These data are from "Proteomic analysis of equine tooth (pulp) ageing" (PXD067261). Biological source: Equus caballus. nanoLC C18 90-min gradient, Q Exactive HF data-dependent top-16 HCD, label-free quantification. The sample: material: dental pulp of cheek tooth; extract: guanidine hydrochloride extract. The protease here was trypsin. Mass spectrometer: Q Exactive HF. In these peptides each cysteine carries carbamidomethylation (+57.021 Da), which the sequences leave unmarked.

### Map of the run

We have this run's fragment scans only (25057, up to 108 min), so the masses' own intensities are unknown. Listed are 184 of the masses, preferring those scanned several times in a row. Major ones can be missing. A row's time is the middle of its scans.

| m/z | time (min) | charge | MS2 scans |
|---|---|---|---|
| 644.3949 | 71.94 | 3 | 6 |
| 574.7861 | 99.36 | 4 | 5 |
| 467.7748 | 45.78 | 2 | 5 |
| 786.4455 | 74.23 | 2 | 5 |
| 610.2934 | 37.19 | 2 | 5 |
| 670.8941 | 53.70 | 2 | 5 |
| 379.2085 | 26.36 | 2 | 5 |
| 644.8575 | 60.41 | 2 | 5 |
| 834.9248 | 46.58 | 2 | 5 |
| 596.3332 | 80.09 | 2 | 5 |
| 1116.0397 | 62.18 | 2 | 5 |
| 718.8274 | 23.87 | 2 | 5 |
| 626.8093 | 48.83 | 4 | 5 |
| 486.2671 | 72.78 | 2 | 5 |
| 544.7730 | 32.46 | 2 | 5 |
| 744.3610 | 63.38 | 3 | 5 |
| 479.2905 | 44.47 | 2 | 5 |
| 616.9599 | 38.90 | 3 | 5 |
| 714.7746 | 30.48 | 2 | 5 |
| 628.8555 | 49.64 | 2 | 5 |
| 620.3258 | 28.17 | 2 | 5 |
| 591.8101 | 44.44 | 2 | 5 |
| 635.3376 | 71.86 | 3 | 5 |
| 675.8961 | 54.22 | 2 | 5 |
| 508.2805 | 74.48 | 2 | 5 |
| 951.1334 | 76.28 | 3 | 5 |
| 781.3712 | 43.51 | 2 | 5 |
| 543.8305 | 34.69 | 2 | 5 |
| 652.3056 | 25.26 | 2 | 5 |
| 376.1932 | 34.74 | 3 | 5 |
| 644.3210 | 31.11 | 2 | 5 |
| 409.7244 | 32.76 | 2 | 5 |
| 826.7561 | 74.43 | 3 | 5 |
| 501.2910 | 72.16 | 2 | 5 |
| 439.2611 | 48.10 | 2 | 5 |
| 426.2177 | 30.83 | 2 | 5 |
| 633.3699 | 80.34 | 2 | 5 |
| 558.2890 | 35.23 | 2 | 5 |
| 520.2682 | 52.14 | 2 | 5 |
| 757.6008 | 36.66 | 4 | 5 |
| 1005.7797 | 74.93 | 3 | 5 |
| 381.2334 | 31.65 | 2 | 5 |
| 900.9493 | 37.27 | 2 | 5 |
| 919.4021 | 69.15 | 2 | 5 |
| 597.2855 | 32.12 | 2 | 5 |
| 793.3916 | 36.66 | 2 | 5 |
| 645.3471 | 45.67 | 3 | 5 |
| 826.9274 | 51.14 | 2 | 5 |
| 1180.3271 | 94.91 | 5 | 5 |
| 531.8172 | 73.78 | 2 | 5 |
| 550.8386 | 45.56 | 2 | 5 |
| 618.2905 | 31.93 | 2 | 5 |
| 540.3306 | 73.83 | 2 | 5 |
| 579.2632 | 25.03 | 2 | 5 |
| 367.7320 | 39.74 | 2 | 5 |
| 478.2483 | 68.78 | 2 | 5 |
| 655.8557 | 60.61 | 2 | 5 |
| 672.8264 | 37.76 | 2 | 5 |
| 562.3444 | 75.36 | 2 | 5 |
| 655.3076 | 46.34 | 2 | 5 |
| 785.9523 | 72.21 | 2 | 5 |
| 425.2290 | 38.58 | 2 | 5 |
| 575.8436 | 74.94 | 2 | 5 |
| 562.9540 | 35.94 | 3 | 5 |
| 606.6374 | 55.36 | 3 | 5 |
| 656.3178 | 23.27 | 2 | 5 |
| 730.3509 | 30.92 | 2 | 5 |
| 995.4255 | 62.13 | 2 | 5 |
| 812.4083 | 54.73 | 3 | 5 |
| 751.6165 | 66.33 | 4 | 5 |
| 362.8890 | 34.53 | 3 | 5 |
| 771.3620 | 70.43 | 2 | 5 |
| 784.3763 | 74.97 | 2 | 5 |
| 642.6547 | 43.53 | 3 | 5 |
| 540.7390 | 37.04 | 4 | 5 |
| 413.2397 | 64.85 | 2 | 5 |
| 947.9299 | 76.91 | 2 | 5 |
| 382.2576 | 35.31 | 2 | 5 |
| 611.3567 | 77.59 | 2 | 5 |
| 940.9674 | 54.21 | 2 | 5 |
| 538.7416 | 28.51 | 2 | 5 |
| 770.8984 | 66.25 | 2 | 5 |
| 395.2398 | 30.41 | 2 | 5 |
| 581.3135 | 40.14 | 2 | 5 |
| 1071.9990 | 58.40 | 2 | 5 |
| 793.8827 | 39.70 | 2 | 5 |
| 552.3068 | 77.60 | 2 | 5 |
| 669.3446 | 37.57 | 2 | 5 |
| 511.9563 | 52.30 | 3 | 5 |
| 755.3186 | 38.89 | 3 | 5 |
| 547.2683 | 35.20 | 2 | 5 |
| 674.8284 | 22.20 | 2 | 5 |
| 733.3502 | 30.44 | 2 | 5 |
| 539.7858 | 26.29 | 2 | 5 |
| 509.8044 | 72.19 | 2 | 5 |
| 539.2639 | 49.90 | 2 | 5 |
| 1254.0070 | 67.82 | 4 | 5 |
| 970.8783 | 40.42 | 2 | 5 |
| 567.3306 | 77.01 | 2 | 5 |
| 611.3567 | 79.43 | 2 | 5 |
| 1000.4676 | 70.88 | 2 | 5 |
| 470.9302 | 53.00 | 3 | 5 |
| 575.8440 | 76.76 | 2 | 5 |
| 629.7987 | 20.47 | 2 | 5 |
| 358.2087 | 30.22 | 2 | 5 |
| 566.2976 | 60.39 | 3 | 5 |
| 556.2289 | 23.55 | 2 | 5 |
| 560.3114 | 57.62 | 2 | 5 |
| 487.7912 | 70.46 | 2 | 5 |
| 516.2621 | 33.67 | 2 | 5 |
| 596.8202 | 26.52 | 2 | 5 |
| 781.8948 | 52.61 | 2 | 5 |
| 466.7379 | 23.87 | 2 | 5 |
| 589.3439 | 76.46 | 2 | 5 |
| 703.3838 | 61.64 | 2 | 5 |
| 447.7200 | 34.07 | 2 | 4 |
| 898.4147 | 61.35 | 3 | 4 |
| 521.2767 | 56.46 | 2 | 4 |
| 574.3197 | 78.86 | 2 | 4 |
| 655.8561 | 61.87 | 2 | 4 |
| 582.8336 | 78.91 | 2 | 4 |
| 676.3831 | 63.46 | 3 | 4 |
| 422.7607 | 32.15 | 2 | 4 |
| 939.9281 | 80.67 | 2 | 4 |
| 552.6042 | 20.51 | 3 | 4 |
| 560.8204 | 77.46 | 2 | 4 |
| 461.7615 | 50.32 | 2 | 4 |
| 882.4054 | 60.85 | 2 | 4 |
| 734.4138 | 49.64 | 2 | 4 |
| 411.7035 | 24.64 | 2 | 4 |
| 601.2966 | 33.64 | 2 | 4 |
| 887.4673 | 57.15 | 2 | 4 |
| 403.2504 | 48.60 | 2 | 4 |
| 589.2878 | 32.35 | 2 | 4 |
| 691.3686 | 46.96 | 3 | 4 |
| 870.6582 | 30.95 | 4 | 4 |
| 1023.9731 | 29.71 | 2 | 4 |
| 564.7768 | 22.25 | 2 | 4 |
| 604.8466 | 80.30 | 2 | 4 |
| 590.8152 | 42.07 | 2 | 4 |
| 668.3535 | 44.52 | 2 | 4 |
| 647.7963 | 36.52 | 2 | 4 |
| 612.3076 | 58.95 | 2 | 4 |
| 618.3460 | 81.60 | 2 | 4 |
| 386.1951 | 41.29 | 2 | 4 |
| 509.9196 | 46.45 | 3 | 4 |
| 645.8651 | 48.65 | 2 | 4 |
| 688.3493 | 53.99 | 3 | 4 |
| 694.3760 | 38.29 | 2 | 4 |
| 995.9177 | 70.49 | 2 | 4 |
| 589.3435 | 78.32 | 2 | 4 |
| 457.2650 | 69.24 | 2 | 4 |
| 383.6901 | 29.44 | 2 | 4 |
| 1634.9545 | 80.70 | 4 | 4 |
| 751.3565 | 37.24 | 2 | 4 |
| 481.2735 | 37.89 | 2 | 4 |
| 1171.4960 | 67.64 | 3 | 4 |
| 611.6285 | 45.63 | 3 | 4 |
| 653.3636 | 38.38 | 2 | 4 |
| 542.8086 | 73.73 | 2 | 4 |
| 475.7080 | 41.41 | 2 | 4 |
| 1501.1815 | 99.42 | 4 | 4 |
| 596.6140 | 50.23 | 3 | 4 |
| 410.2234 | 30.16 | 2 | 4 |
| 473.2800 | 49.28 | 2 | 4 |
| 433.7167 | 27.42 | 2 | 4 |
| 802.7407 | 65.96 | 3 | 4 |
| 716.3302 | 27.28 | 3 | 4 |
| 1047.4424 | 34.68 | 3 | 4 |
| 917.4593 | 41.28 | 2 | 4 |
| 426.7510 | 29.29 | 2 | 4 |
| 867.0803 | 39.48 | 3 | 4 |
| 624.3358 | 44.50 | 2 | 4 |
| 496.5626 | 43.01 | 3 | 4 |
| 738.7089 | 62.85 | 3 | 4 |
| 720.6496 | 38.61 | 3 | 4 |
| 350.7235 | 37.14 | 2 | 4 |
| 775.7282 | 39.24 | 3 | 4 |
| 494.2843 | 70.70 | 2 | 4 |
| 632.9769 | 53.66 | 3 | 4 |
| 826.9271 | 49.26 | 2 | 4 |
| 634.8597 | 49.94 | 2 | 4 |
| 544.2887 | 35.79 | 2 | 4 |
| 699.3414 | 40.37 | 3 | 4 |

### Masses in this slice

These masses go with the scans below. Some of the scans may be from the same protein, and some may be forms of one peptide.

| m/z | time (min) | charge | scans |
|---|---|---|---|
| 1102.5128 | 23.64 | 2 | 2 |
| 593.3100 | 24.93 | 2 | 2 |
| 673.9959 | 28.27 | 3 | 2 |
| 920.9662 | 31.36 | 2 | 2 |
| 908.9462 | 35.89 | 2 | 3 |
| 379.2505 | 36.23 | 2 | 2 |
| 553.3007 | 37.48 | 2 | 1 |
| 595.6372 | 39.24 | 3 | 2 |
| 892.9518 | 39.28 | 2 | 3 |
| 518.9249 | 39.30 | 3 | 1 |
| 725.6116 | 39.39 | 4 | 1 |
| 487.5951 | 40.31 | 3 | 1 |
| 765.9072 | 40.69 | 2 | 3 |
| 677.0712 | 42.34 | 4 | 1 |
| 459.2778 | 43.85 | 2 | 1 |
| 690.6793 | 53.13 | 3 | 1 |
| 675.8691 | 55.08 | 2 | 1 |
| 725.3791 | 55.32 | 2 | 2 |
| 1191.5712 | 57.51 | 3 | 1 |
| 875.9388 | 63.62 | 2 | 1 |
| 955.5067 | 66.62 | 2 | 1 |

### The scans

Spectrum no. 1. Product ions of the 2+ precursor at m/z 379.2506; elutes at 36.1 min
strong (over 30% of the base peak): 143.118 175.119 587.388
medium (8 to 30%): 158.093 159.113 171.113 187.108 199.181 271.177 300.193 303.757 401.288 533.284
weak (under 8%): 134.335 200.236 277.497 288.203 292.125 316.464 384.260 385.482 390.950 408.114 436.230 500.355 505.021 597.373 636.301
Matched peaks: y1 = 175.119; y2 = 288.203; y3 = 401.288; y4 = 500.355; y5 = 587.388; b2 = 171.113; y1-NH3 = 158.093; y2-NH3 = 271.177; y3-NH3 = 384.260; a2 = 143.118; int(SV-CO) = 159.113; int(SV) = 187.108; int(SVL) = 300.193
Likeliest peptide: IGSVLLR
Posterior probability: 90%
Competing matches: IGSVLIR, 10%
Protein: AP-3 complex subunit beta (AP3B1, F6TRW4)

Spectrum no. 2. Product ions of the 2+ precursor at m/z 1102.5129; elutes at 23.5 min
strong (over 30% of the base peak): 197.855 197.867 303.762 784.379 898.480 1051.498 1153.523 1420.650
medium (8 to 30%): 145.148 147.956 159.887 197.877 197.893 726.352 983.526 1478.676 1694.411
Matched peaks: y8 = 784.379; y11 = 1051.498; y16 = 1478.676; b8 = 726.352; b13 = 1153.523; b16 = 1420.650
Likeliest peptide: GETGPAGRP(+15.99)GEAGPP(+15.99)GP(+15.99)P(+15.99)GPAGEK
Posterior probability: 20%
Competing matches: GETGPAGRP(+15.99)GEAGPP(+15.99)GPP(+15.99)GP(+15.99)AGEK, 20%; anything else, 60%
Protein: Collagen type I alpha 1 chain (COL1A1, A0A9L0RB71), if the peptide is right

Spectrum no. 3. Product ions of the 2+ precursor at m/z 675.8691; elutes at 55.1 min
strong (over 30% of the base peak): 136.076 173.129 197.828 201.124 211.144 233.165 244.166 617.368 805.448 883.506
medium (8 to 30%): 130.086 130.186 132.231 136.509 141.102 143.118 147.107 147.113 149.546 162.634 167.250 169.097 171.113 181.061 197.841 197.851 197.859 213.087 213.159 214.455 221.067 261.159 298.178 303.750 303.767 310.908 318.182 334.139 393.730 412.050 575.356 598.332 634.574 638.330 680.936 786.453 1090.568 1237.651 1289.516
Matched peaks: y1 = 147.113; y2 = 244.166; y5 = 617.368; y7 = 805.448; y10 = 1090.568; y11 = 1237.651; b2 = 261.159; b3 = 318.182; y1-NH3 = 130.086; a2 = 233.165; int(SPL) = 298.178; int(FGE) = 334.139; imm. Y = 136.076
Likeliest peptide: LFGEVTSPLYPK
Posterior probability: 99%
Protein: Complement C1r subcomponent (C1R, F6Z5L1)

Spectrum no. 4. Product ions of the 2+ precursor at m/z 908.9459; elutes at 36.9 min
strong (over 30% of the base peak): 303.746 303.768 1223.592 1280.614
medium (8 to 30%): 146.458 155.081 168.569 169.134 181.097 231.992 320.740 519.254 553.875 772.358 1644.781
Matched peaks: y8 = 772.358; y13 = 1223.592; y14 = 1280.614; b2 = 155.081; y18-H2O = 1644.781; b6-H2O = 519.254
Likeliest peptide: GPP(+15.99)GP(+15.99)VGPP(+15.99)GLAGPP(+15.99)GESGR
Posterior probability: 30%
Competing matches: anything else, 70%
Protein: Collagen type I alpha 1 chain (COL1A1, A0A9L0RB71), if the peptide is right

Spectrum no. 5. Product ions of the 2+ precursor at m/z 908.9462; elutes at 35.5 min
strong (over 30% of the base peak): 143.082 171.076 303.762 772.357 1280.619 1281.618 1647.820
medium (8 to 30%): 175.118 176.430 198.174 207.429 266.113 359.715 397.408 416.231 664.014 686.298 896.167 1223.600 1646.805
Matched peaks: y1 = 175.118; y8 = 772.357; y13 = 1223.600; y14 = 1280.619; y18 = 1646.805; b2 = 171.076; b3-H2O = 266.113; a2 = 143.082; y18 13C = 1647.820
Likeliest peptide: GP(+15.99)P(+15.99)GPVGPP(+15.99)GLAGPP(+15.99)GESGR
Posterior probability: 35%
Competing matches: anything else, 65%
Protein: Collagen type I alpha 1 chain (COL1A1, A0A9L0RB71), if the peptide is right

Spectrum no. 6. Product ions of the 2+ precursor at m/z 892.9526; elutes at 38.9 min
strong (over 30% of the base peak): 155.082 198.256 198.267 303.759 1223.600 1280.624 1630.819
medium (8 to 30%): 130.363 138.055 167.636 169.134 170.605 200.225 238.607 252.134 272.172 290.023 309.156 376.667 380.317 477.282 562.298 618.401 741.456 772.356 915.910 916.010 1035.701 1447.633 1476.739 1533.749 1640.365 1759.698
Matched peaks: y8 = 772.356; y13 = 1223.600; y14 = 1280.624; y16 = 1476.739; y18 = 1630.819; b2 = 155.082; b3 = 252.134; b4 = 309.156; b7 = 562.298
Likeliest peptide: GPPGPVGPP(+15.99)GLAGPP(+15.99)GESGR
Posterior probability: 35%
Competing matches: anything else, 65%
Protein: Collagen type I alpha 1 chain (COL1A1, A0A9L0RB71), if the peptide is right

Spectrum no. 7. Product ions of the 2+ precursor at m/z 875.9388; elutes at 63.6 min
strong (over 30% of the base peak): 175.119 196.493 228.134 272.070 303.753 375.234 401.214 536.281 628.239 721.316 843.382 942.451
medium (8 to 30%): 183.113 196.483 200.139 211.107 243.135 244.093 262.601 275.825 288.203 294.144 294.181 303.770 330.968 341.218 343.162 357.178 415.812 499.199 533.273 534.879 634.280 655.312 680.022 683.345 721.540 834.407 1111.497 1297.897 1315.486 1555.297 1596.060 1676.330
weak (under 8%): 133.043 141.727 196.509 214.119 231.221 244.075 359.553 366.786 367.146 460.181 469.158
Matched peaks: y2 = 294.181; y6 = 634.280; y7 = 721.316; y8 = 834.407; y10 = 1111.497; b2 = 228.134; b3 = 341.218; b2-NH3 = 211.107; a2 = 200.139
Likeliest peptide: LNLEAVNYLSAN(-17.03)GDFK
Posterior probability: 35%
Competing matches: anything else, 65%
Protein: Galectin (A0A9L0RP68), if the peptide is right

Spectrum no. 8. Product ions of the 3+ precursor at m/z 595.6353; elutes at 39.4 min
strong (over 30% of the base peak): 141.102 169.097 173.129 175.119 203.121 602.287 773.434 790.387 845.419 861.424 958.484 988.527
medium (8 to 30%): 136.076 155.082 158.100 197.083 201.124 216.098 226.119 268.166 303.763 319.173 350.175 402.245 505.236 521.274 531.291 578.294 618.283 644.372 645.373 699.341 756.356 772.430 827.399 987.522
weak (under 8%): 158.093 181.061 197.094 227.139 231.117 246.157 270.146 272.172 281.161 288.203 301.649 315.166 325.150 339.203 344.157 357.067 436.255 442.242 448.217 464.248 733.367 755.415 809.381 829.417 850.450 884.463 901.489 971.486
Matched peaks: y1 = 175.119; y3 = 319.173; y4 = 448.217; y5 = 505.236; y6 = 602.287; y6 2+ = 301.649; y7 = 699.341; y7 2+ = 350.175; y8 = 756.356; y9 = 827.399; b2 = 155.082; b4 = 325.150; b6 = 521.274; b7 = 578.294; b10 = 845.419; b11 = 958.484; y1-NH3 = 158.093; y4-NH3 2+ = 216.098; y9-H2O = 809.381; int(AGP) = 226.119; int(LAGP) = 339.203; int(PP(+15.99)GPV) = 464.248
Likeliest peptide: GPP(+15.99)GPVGPP(+15.99)GLAGPPGESGR
Posterior probability: 70%
Competing matches: anything else, 30%
Protein: Collagen type I alpha 1 chain (COL1A1, A0A9L0RB71), if the peptide is right

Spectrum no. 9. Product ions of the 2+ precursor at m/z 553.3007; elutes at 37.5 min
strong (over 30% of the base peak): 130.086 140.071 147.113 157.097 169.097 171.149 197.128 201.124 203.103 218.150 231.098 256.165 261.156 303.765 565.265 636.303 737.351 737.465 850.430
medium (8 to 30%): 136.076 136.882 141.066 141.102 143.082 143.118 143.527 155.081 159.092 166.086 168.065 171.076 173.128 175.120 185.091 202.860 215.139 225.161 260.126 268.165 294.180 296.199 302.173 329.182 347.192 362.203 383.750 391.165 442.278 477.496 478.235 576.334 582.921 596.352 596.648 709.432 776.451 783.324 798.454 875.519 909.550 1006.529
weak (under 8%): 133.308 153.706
Matched peaks: y1 = 147.113; y2 = 218.150; y3 = 347.192; y4 = 478.235; y5 = 565.265; y6 = 636.303; y7 = 737.351; y8 = 850.430; y10 = 1006.529; b2 = 157.097; b3 = 256.165; y1-NH3 = 130.086; y2-NH3 = 201.124; y3-H2O = 329.182; int(TAS) = 260.126; int(TASM) = 391.165
Likeliest peptide: VGVLTASMEAK
Posterior probability: 99%
Protein: LIM domain and actin binding 1 (LIMA1, F6R0Q5)

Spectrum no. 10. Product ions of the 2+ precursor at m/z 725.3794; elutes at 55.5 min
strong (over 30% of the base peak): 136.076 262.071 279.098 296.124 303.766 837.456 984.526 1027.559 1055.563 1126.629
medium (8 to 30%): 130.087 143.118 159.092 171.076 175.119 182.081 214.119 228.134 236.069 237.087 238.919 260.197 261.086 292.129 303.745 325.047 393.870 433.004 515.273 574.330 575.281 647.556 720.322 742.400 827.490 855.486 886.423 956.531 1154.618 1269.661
Matched peaks: y1 = 182.081; y2 = 296.124; b4 = 515.273; b6 = 742.400; b7 = 855.486; b8 = 984.526; b9 = 1055.563; y2-NH3 = 279.098; a7 = 827.490; a8 = 956.531; int(VN) = 214.119; int(LN) = 228.134; imm. Y = 136.076
Likeliest peptide: FPNRLNLEAVNY
Posterior probability: 99%
Protein: Galectin (A0A9L0RP68)

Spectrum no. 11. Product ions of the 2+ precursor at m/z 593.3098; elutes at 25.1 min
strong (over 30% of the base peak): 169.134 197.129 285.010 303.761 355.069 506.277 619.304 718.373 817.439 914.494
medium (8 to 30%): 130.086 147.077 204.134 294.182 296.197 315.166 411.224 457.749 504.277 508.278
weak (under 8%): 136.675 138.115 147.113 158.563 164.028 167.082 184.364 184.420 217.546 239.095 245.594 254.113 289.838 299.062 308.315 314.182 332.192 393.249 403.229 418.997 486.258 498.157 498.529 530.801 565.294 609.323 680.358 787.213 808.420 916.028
Matched peaks: y1 = 147.113; y2 = 204.134; y3 = 332.192; y4 = 403.229; y5 = 504.277; y6 = 619.304; y7 = 718.373; y8 = 817.439; y9 = 914.494; y9 2+ = 457.749; y10 2+ = 506.277; y1-NH3 = 130.086; y3-H2O = 314.182; y3-NH3 = 315.166; b3-H2O = 254.113; a2 = 147.077; int(PV-CO) = 169.134; int(PV) = 197.129; int(PPV) = 294.182; int(PVV) = 296.197; int(PPVV) = 393.249; int(PVVD) = 411.224; int(PPVVD) = 508.278; int(PPVVDT) = 609.323
Likeliest peptide: SSPPVVDTAQGK
Posterior probability: 99%
Protein: Carboxylic ester hydrolase (LOC100050685, A0A9L0SFT5)

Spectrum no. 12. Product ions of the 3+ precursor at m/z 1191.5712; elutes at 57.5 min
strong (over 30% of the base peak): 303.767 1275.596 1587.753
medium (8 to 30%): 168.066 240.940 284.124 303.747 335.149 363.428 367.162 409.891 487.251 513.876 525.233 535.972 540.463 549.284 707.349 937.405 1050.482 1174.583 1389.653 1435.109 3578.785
Matched peaks: y2 = 335.149; y4 = 549.284; y6 = 707.349; y8 = 937.405; y9 = 1050.482; y12 = 1275.596; y14 = 1389.653; y16 = 1587.753; int(PEG) = 284.124
Likeliest peptide: LASPSGSTSSGLEVVAPEGTSAPTGGPGALDDSATICR
Posterior probability: 60%
Competing matches: anything else, 40%
Protein: Transcription intermediary factor 1-beta (TRIM28, A0A3Q2I129), if the peptide is right

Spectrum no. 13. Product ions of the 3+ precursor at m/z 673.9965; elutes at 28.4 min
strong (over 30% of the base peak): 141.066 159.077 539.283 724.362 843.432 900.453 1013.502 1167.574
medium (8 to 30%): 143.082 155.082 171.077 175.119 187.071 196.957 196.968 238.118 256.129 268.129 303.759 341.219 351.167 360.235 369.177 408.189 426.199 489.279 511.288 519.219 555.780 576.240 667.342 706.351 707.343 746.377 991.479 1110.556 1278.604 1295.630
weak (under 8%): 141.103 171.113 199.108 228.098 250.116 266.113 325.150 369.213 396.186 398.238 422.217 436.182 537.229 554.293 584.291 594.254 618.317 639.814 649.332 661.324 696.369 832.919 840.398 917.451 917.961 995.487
Matched peaks: y1 = 175.119; y3 = 360.235; y4 = 489.279; y5 = 618.317; y7 = 746.377; y8 = 843.432; y8 2+ = 422.217; y9 = 900.453; y10 = 1013.502; y11 = 1110.556; y11 2+ = 555.780; y12 = 1167.574; y12 2+ = 584.291; y13 = 1295.630; y19 2+ = 917.451; b2 = 187.071; y10-H2O = 995.487; y13-NH3 = 1278.604; y15-H2O 2+ = 724.362; b5-H2O = 436.182; b6-H2O = 537.229; b7-H2O = 594.254; a2 = 159.077; int(P(+15.99)G-CO) = 143.082; int(GP) = 155.082; int(P(+15.99)G) = 171.077; int(GI) = 171.113; int(PT) = 199.108; int(GPT-H2O) = 238.118; int(GPT) = 256.129; int(P(+15.99)GP) = 268.129; int(GPP(+15.99)G) = 325.150; int(P(+15.99)GPT) = 369.177; int(PTGI) = 369.213; int(QGPP(+15.99)) = 396.186; int(P(+15.99)GPTG) = 426.199; int(P(+15.99)GPTGI) = 539.283; int(PTGIQG) = 554.293; y19 2+ 13C = 917.961
Likeliest peptide: GEP(+15.99)GPTGIQGPP(+15.99)GPAGEEGKR
Posterior probability: 60%
Competing matches: GEPGP(+15.99)TGIQGPP(+15.99)GPAGEEGKR, 15%; anything else, 25%
Protein: Collagen type I alpha 1 chain (COL1A1, A0A9L0RB71), if the peptide is right

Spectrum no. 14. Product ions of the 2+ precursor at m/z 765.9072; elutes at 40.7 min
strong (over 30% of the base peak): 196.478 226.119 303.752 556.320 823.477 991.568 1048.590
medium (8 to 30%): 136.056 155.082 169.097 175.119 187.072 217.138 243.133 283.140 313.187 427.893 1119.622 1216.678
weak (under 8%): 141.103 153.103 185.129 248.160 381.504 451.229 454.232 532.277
Matched peaks: y1 = 175.119; y6 = 556.320; y9 = 823.477; y11 = 991.568; y12 = 1048.590; y13 = 1119.622; y14 = 1216.678; b2 = 187.072; int(PA-CO) = 141.103; int(GP) = 155.082; int(PA) = 169.097; int(AGP) = 226.119; int(GPAG) = 283.140; int(PAGPAG) = 451.229
Likeliest peptide: GEAGPAGPAGPIGPVGAR
Posterior probability: 90%
Protein: Collagen type I alpha 1 chain (COL1A1, A0A9L0RB71)

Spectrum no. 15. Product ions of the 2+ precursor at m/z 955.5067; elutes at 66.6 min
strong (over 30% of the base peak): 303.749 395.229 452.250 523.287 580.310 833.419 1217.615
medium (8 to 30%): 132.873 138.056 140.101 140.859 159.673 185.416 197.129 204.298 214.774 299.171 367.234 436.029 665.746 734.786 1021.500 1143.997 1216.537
Matched peaks: y7 = 833.419; y9 = 1021.500; y11 = 1217.615; b4 = 395.229; b5 = 452.250; b6 = 523.287; b7 = 580.310; a4 = 367.234; int(PV) = 197.129; int(LGAG) = 299.171
Likeliest peptide: (-17.03)-QAVLGAGLPVSTPCTTINK
Posterior probability: 90%
Protein: Acetyl-CoA acetyltransferase, mitochondrial (ACAT1, F7CE45)

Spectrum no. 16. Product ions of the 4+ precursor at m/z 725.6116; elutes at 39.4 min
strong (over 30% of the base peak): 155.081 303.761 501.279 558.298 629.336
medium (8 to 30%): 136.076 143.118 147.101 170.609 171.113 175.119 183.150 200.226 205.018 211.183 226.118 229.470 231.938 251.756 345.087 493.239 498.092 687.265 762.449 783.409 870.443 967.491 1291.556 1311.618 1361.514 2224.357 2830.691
Matched peaks: y1 = 175.119; y5 = 501.279; y6 = 558.298; y7 = 629.336; y9 = 783.409; y10 = 870.443; y11 = 967.491; y15 = 1311.618; b2 = 171.113; a2 = 143.118; int(GPA) = 226.118
Likeliest peptide: GLTGPIGP(+15.99)P(+15.99)GPAGAP(+15.99)GDKGETGPSGPAGPTGAR
Posterior probability: 10%
Competing matches: GLTGPIGPP(+15.99)GP(+15.99)AGAP(+15.99)GDKGETGPSGPAGPTGAR, 10%; GLTGP(+15.99)IGPP(+15.99)GPAGAP(+15.99)GDKGETGPSGPAGPTGAR, 10%; anything else, 70%
Protein: Collagen type I alpha 1 chain (COL1A1, A0A9L0RB71), if the peptide is right

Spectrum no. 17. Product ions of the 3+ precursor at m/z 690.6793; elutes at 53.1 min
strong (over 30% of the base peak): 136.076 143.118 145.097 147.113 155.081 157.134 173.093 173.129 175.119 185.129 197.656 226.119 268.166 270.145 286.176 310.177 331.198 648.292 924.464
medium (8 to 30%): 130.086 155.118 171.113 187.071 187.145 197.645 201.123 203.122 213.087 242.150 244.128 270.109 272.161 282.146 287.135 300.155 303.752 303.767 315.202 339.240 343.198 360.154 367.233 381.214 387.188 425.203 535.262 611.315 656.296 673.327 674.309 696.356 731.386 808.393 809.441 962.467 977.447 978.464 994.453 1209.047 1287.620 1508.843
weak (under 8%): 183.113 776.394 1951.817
Matched peaks: y1 = 147.113; y2 = 310.177; y3 = 425.203; y6 = 696.356; y7 = 809.441; y8 = 924.464; b2 = 173.093; b3 = 244.128; b4 = 343.198; b18 2+ = 962.467; y1-NH3 = 130.086; b2-H2O = 155.081; b3-H2O = 226.119; a2 = 145.097; a4 = 315.202; int(PDG) = 270.109; int(TAV) = 272.161; int(LAD) = 300.155; int(SLAD) = 387.188; int(PDGQFK) = 673.327; imm. Y = 136.076
Likeliest peptide: ATAVMPDGQFKDISLADYK
Posterior probability: 99%
Protein: Peroxiredoxin-1 (PRDX1, F6S6J4)

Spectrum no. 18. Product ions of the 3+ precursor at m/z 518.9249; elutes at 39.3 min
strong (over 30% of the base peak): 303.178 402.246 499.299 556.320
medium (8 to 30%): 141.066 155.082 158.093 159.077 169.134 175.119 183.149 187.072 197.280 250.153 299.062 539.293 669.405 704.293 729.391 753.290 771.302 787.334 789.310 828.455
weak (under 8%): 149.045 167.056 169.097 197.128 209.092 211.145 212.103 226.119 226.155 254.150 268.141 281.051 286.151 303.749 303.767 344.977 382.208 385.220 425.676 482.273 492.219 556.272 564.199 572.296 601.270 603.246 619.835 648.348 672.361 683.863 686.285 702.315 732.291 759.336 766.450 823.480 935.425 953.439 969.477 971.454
Matched peaks: -
Likeliest peptide: unidentified

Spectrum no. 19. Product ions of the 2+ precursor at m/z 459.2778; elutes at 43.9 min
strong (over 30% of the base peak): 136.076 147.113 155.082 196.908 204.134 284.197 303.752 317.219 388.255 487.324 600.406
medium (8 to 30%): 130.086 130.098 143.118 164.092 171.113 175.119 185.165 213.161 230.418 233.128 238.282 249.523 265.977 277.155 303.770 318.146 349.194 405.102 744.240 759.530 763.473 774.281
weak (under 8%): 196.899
Matched peaks: y1 = 147.113; y2 = 204.134; y3 = 317.219; y4 = 388.255; y5 = 487.324; y6 = 600.406; y7 = 763.473; b2 = 155.082; b3 = 318.146; y1-NH3 = 130.086; int(VA-CO) = 143.118; int(VA) = 171.113; int(LV-CO) = 185.165; int(LV) = 213.161; int(YL) = 277.155; int(LVA) = 284.197; imm. Y = 136.076
Likeliest peptide: GPYLVALGK
Posterior probability: 99%
Protein: PDZ and LIM domain 5 (PDLIM5, A0A5F5PHG7)

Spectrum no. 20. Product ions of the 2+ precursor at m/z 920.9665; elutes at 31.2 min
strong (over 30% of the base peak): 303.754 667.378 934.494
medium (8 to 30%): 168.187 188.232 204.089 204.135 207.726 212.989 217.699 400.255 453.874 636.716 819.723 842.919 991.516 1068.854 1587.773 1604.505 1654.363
Matched peaks: y2 = 204.135; y4 = 400.255; y7 = 667.378; y10 = 934.494; y11 = 991.516; y18 = 1587.773; y19 2+ = 842.919
Likeliest peptide: VGPP(+15.99)GPSGNAGPP(+15.99)GPP(+15.99)GPVGK
Posterior probability: 30%
Competing matches: anything else, 70%
Protein: Collagen type I alpha 1 chain (COL1A1, A0A9L0RB71), if the peptide is right

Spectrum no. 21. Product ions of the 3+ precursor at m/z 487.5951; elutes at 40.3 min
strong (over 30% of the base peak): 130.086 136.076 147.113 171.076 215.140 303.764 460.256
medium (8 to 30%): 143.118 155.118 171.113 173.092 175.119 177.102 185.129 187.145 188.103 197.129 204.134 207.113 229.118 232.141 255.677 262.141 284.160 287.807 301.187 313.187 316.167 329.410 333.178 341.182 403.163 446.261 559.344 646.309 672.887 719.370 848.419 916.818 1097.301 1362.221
Matched peaks: y1 = 147.113; y2 = 262.141; y3 = 333.178; y4 = 446.261; y5 = 559.344; y6 = 719.370; y7 = 848.419; y1-NH3 = 130.086; a2 = 215.140; int(ECI) = 403.163
Likeliest peptide: LEELKECILADK
Posterior probability: 99%
Protein: 26S proteasome non-ATPase regulatory subunit 10 (PSMD10, F6V2T7)

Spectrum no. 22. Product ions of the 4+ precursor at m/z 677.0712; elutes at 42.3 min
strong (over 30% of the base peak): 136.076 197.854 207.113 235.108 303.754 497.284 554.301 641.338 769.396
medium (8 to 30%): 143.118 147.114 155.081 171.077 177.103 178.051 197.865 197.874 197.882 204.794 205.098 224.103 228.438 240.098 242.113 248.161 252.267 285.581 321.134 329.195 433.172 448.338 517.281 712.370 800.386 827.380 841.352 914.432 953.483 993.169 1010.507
Matched peaks: y3 = 329.195; y5 = 497.284; y6 = 554.301; y7 = 641.338; y8 = 712.370; y9 = 769.396; y11 = 953.483; y12 = 1010.507; b2 = 205.098; b10 = 914.432; a2 = 177.103; int(GPS-H2O) = 224.103; int(GPS) = 242.113
Likeliest peptide: GFSGLQGPP(+15.99)GPP(+15.99)GSP(+15.99)GEQGPSGASGPAGPR
Posterior probability: 30%
Competing matches: anything else, 70%
Protein: Collagen type I alpha 1 chain (COL1A1, A0A9L0RB71), if the peptide is right

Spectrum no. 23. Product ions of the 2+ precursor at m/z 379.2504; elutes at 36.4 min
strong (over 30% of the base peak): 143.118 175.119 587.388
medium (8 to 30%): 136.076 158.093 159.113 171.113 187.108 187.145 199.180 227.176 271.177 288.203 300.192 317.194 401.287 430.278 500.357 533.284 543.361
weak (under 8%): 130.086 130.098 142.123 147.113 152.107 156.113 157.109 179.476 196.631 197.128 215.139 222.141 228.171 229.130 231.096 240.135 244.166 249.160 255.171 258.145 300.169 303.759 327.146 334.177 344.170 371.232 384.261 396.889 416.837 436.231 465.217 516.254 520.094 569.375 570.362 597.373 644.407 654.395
The same precursor as scan 1 and at about the same time. Shared peaks include that scan's b2, y1, y2, y3, y4 and y5.
Matched peaks: y1 = 175.119; y2 = 288.203; y3 = 401.287; y4 = 500.357; y5 = 587.388; y6 = 644.407; b2 = 171.113; b3 = 258.145; y1-H2O = 157.109; y1-NH3 = 158.093; y2-NH3 = 271.177; y3-NH3 = 384.261; y5-H2O = 569.375; y5-NH3 = 570.362; b3-H2O = 240.135; a2 = 143.118; int(SV-CO) = 159.113; int(SV) = 187.108; int(LL-CO) = 199.180; int(LL) = 227.176; int(SVL) = 300.192
Likeliest peptide: IGSVLLR
Posterior probability: 90%
Competing matches: IGSVLIR, 10%
Protein: AP-3 complex subunit beta (AP3B1, F6TRW4)

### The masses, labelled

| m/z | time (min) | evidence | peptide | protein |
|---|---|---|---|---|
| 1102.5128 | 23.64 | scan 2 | GETGPAGRP(+15.99)GEAGPP(+15.99)GP(+15.99)P(+15.99)GPAGEK (only a guess) | COL1A1, if the peptide is right |
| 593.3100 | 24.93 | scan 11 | SSPPVVDTAQGK | Carboxylic ester hydrolase (A0A9L0SFT5) |
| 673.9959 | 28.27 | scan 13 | GEP(+15.99)GPTGIQGPP(+15.99)GPAGEEGKR (uncertain) | COL1A1, if the peptide is right |
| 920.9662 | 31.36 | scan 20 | VGPP(+15.99)GPSGNAGPP(+15.99)GPP(+15.99)GPVGK (only a guess) | COL1A1, if the peptide is right |
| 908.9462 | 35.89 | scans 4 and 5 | GP(+15.99)P(+15.99)GPVGPP(+15.99)GLAGPP(+15.99)GESGR (only a guess) | COL1A1, if the peptide is right |
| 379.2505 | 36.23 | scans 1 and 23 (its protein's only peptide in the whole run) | IGSVLLR | AP3B1 (rests on one peptide) |
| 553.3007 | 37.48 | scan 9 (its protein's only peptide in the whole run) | VGVLTASMEAK | LIMA1 (rests on one peptide) |
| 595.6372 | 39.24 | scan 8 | GPP(+15.99)GPVGPP(+15.99)GLAGPPGESGR (uncertain) | COL1A1, if the peptide is right |
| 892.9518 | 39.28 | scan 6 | GPPGPVGPP(+15.99)GLAGPP(+15.99)GESGR (only a guess) | COL1A1, if the peptide is right |
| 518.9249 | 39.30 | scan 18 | unlabelled | - |
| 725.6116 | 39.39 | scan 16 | GLTGPIGP(+15.99)P(+15.99)GPAGAP(+15.99)GDKGETGPSGPAGPTGAR (only a guess) | COL1A1, if the peptide is right |
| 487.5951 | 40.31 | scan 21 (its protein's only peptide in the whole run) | LEELKECILADK | PSMD10 (rests on one peptide) |
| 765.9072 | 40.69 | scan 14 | GEAGPAGPAGPIGPVGAR | COL1A1 |
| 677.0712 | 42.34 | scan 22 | GFSGLQGPP(+15.99)GPP(+15.99)GSP(+15.99)GEQGPSGASGPAGPR (only a guess) | COL1A1, if the peptide is right |
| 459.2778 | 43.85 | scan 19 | GPYLVALGK | PDLIM5 |
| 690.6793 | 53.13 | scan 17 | ATAVMPDGQFKDISLADYK | PRDX1 |
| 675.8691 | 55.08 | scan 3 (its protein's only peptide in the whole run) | LFGEVTSPLYPK | C1R (rests on one peptide) |
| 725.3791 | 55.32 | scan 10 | FPNRLNLEAVNY | Galectin (A0A9L0RP68) |
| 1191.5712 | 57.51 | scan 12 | LASPSGSTSSGLEVVAPEGTSAPTGGPGALDDSATICR (uncertain) | TRIM28, if the peptide is right |
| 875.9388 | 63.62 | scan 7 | LNLEAVNYLSAN(-17.03)GDFK (only a guess) | Galectin (A0A9L0RP68), if the peptide is right |
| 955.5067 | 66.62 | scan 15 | (-17.03)-QAVLGAGLPVSTPCTTINK | ACAT1 |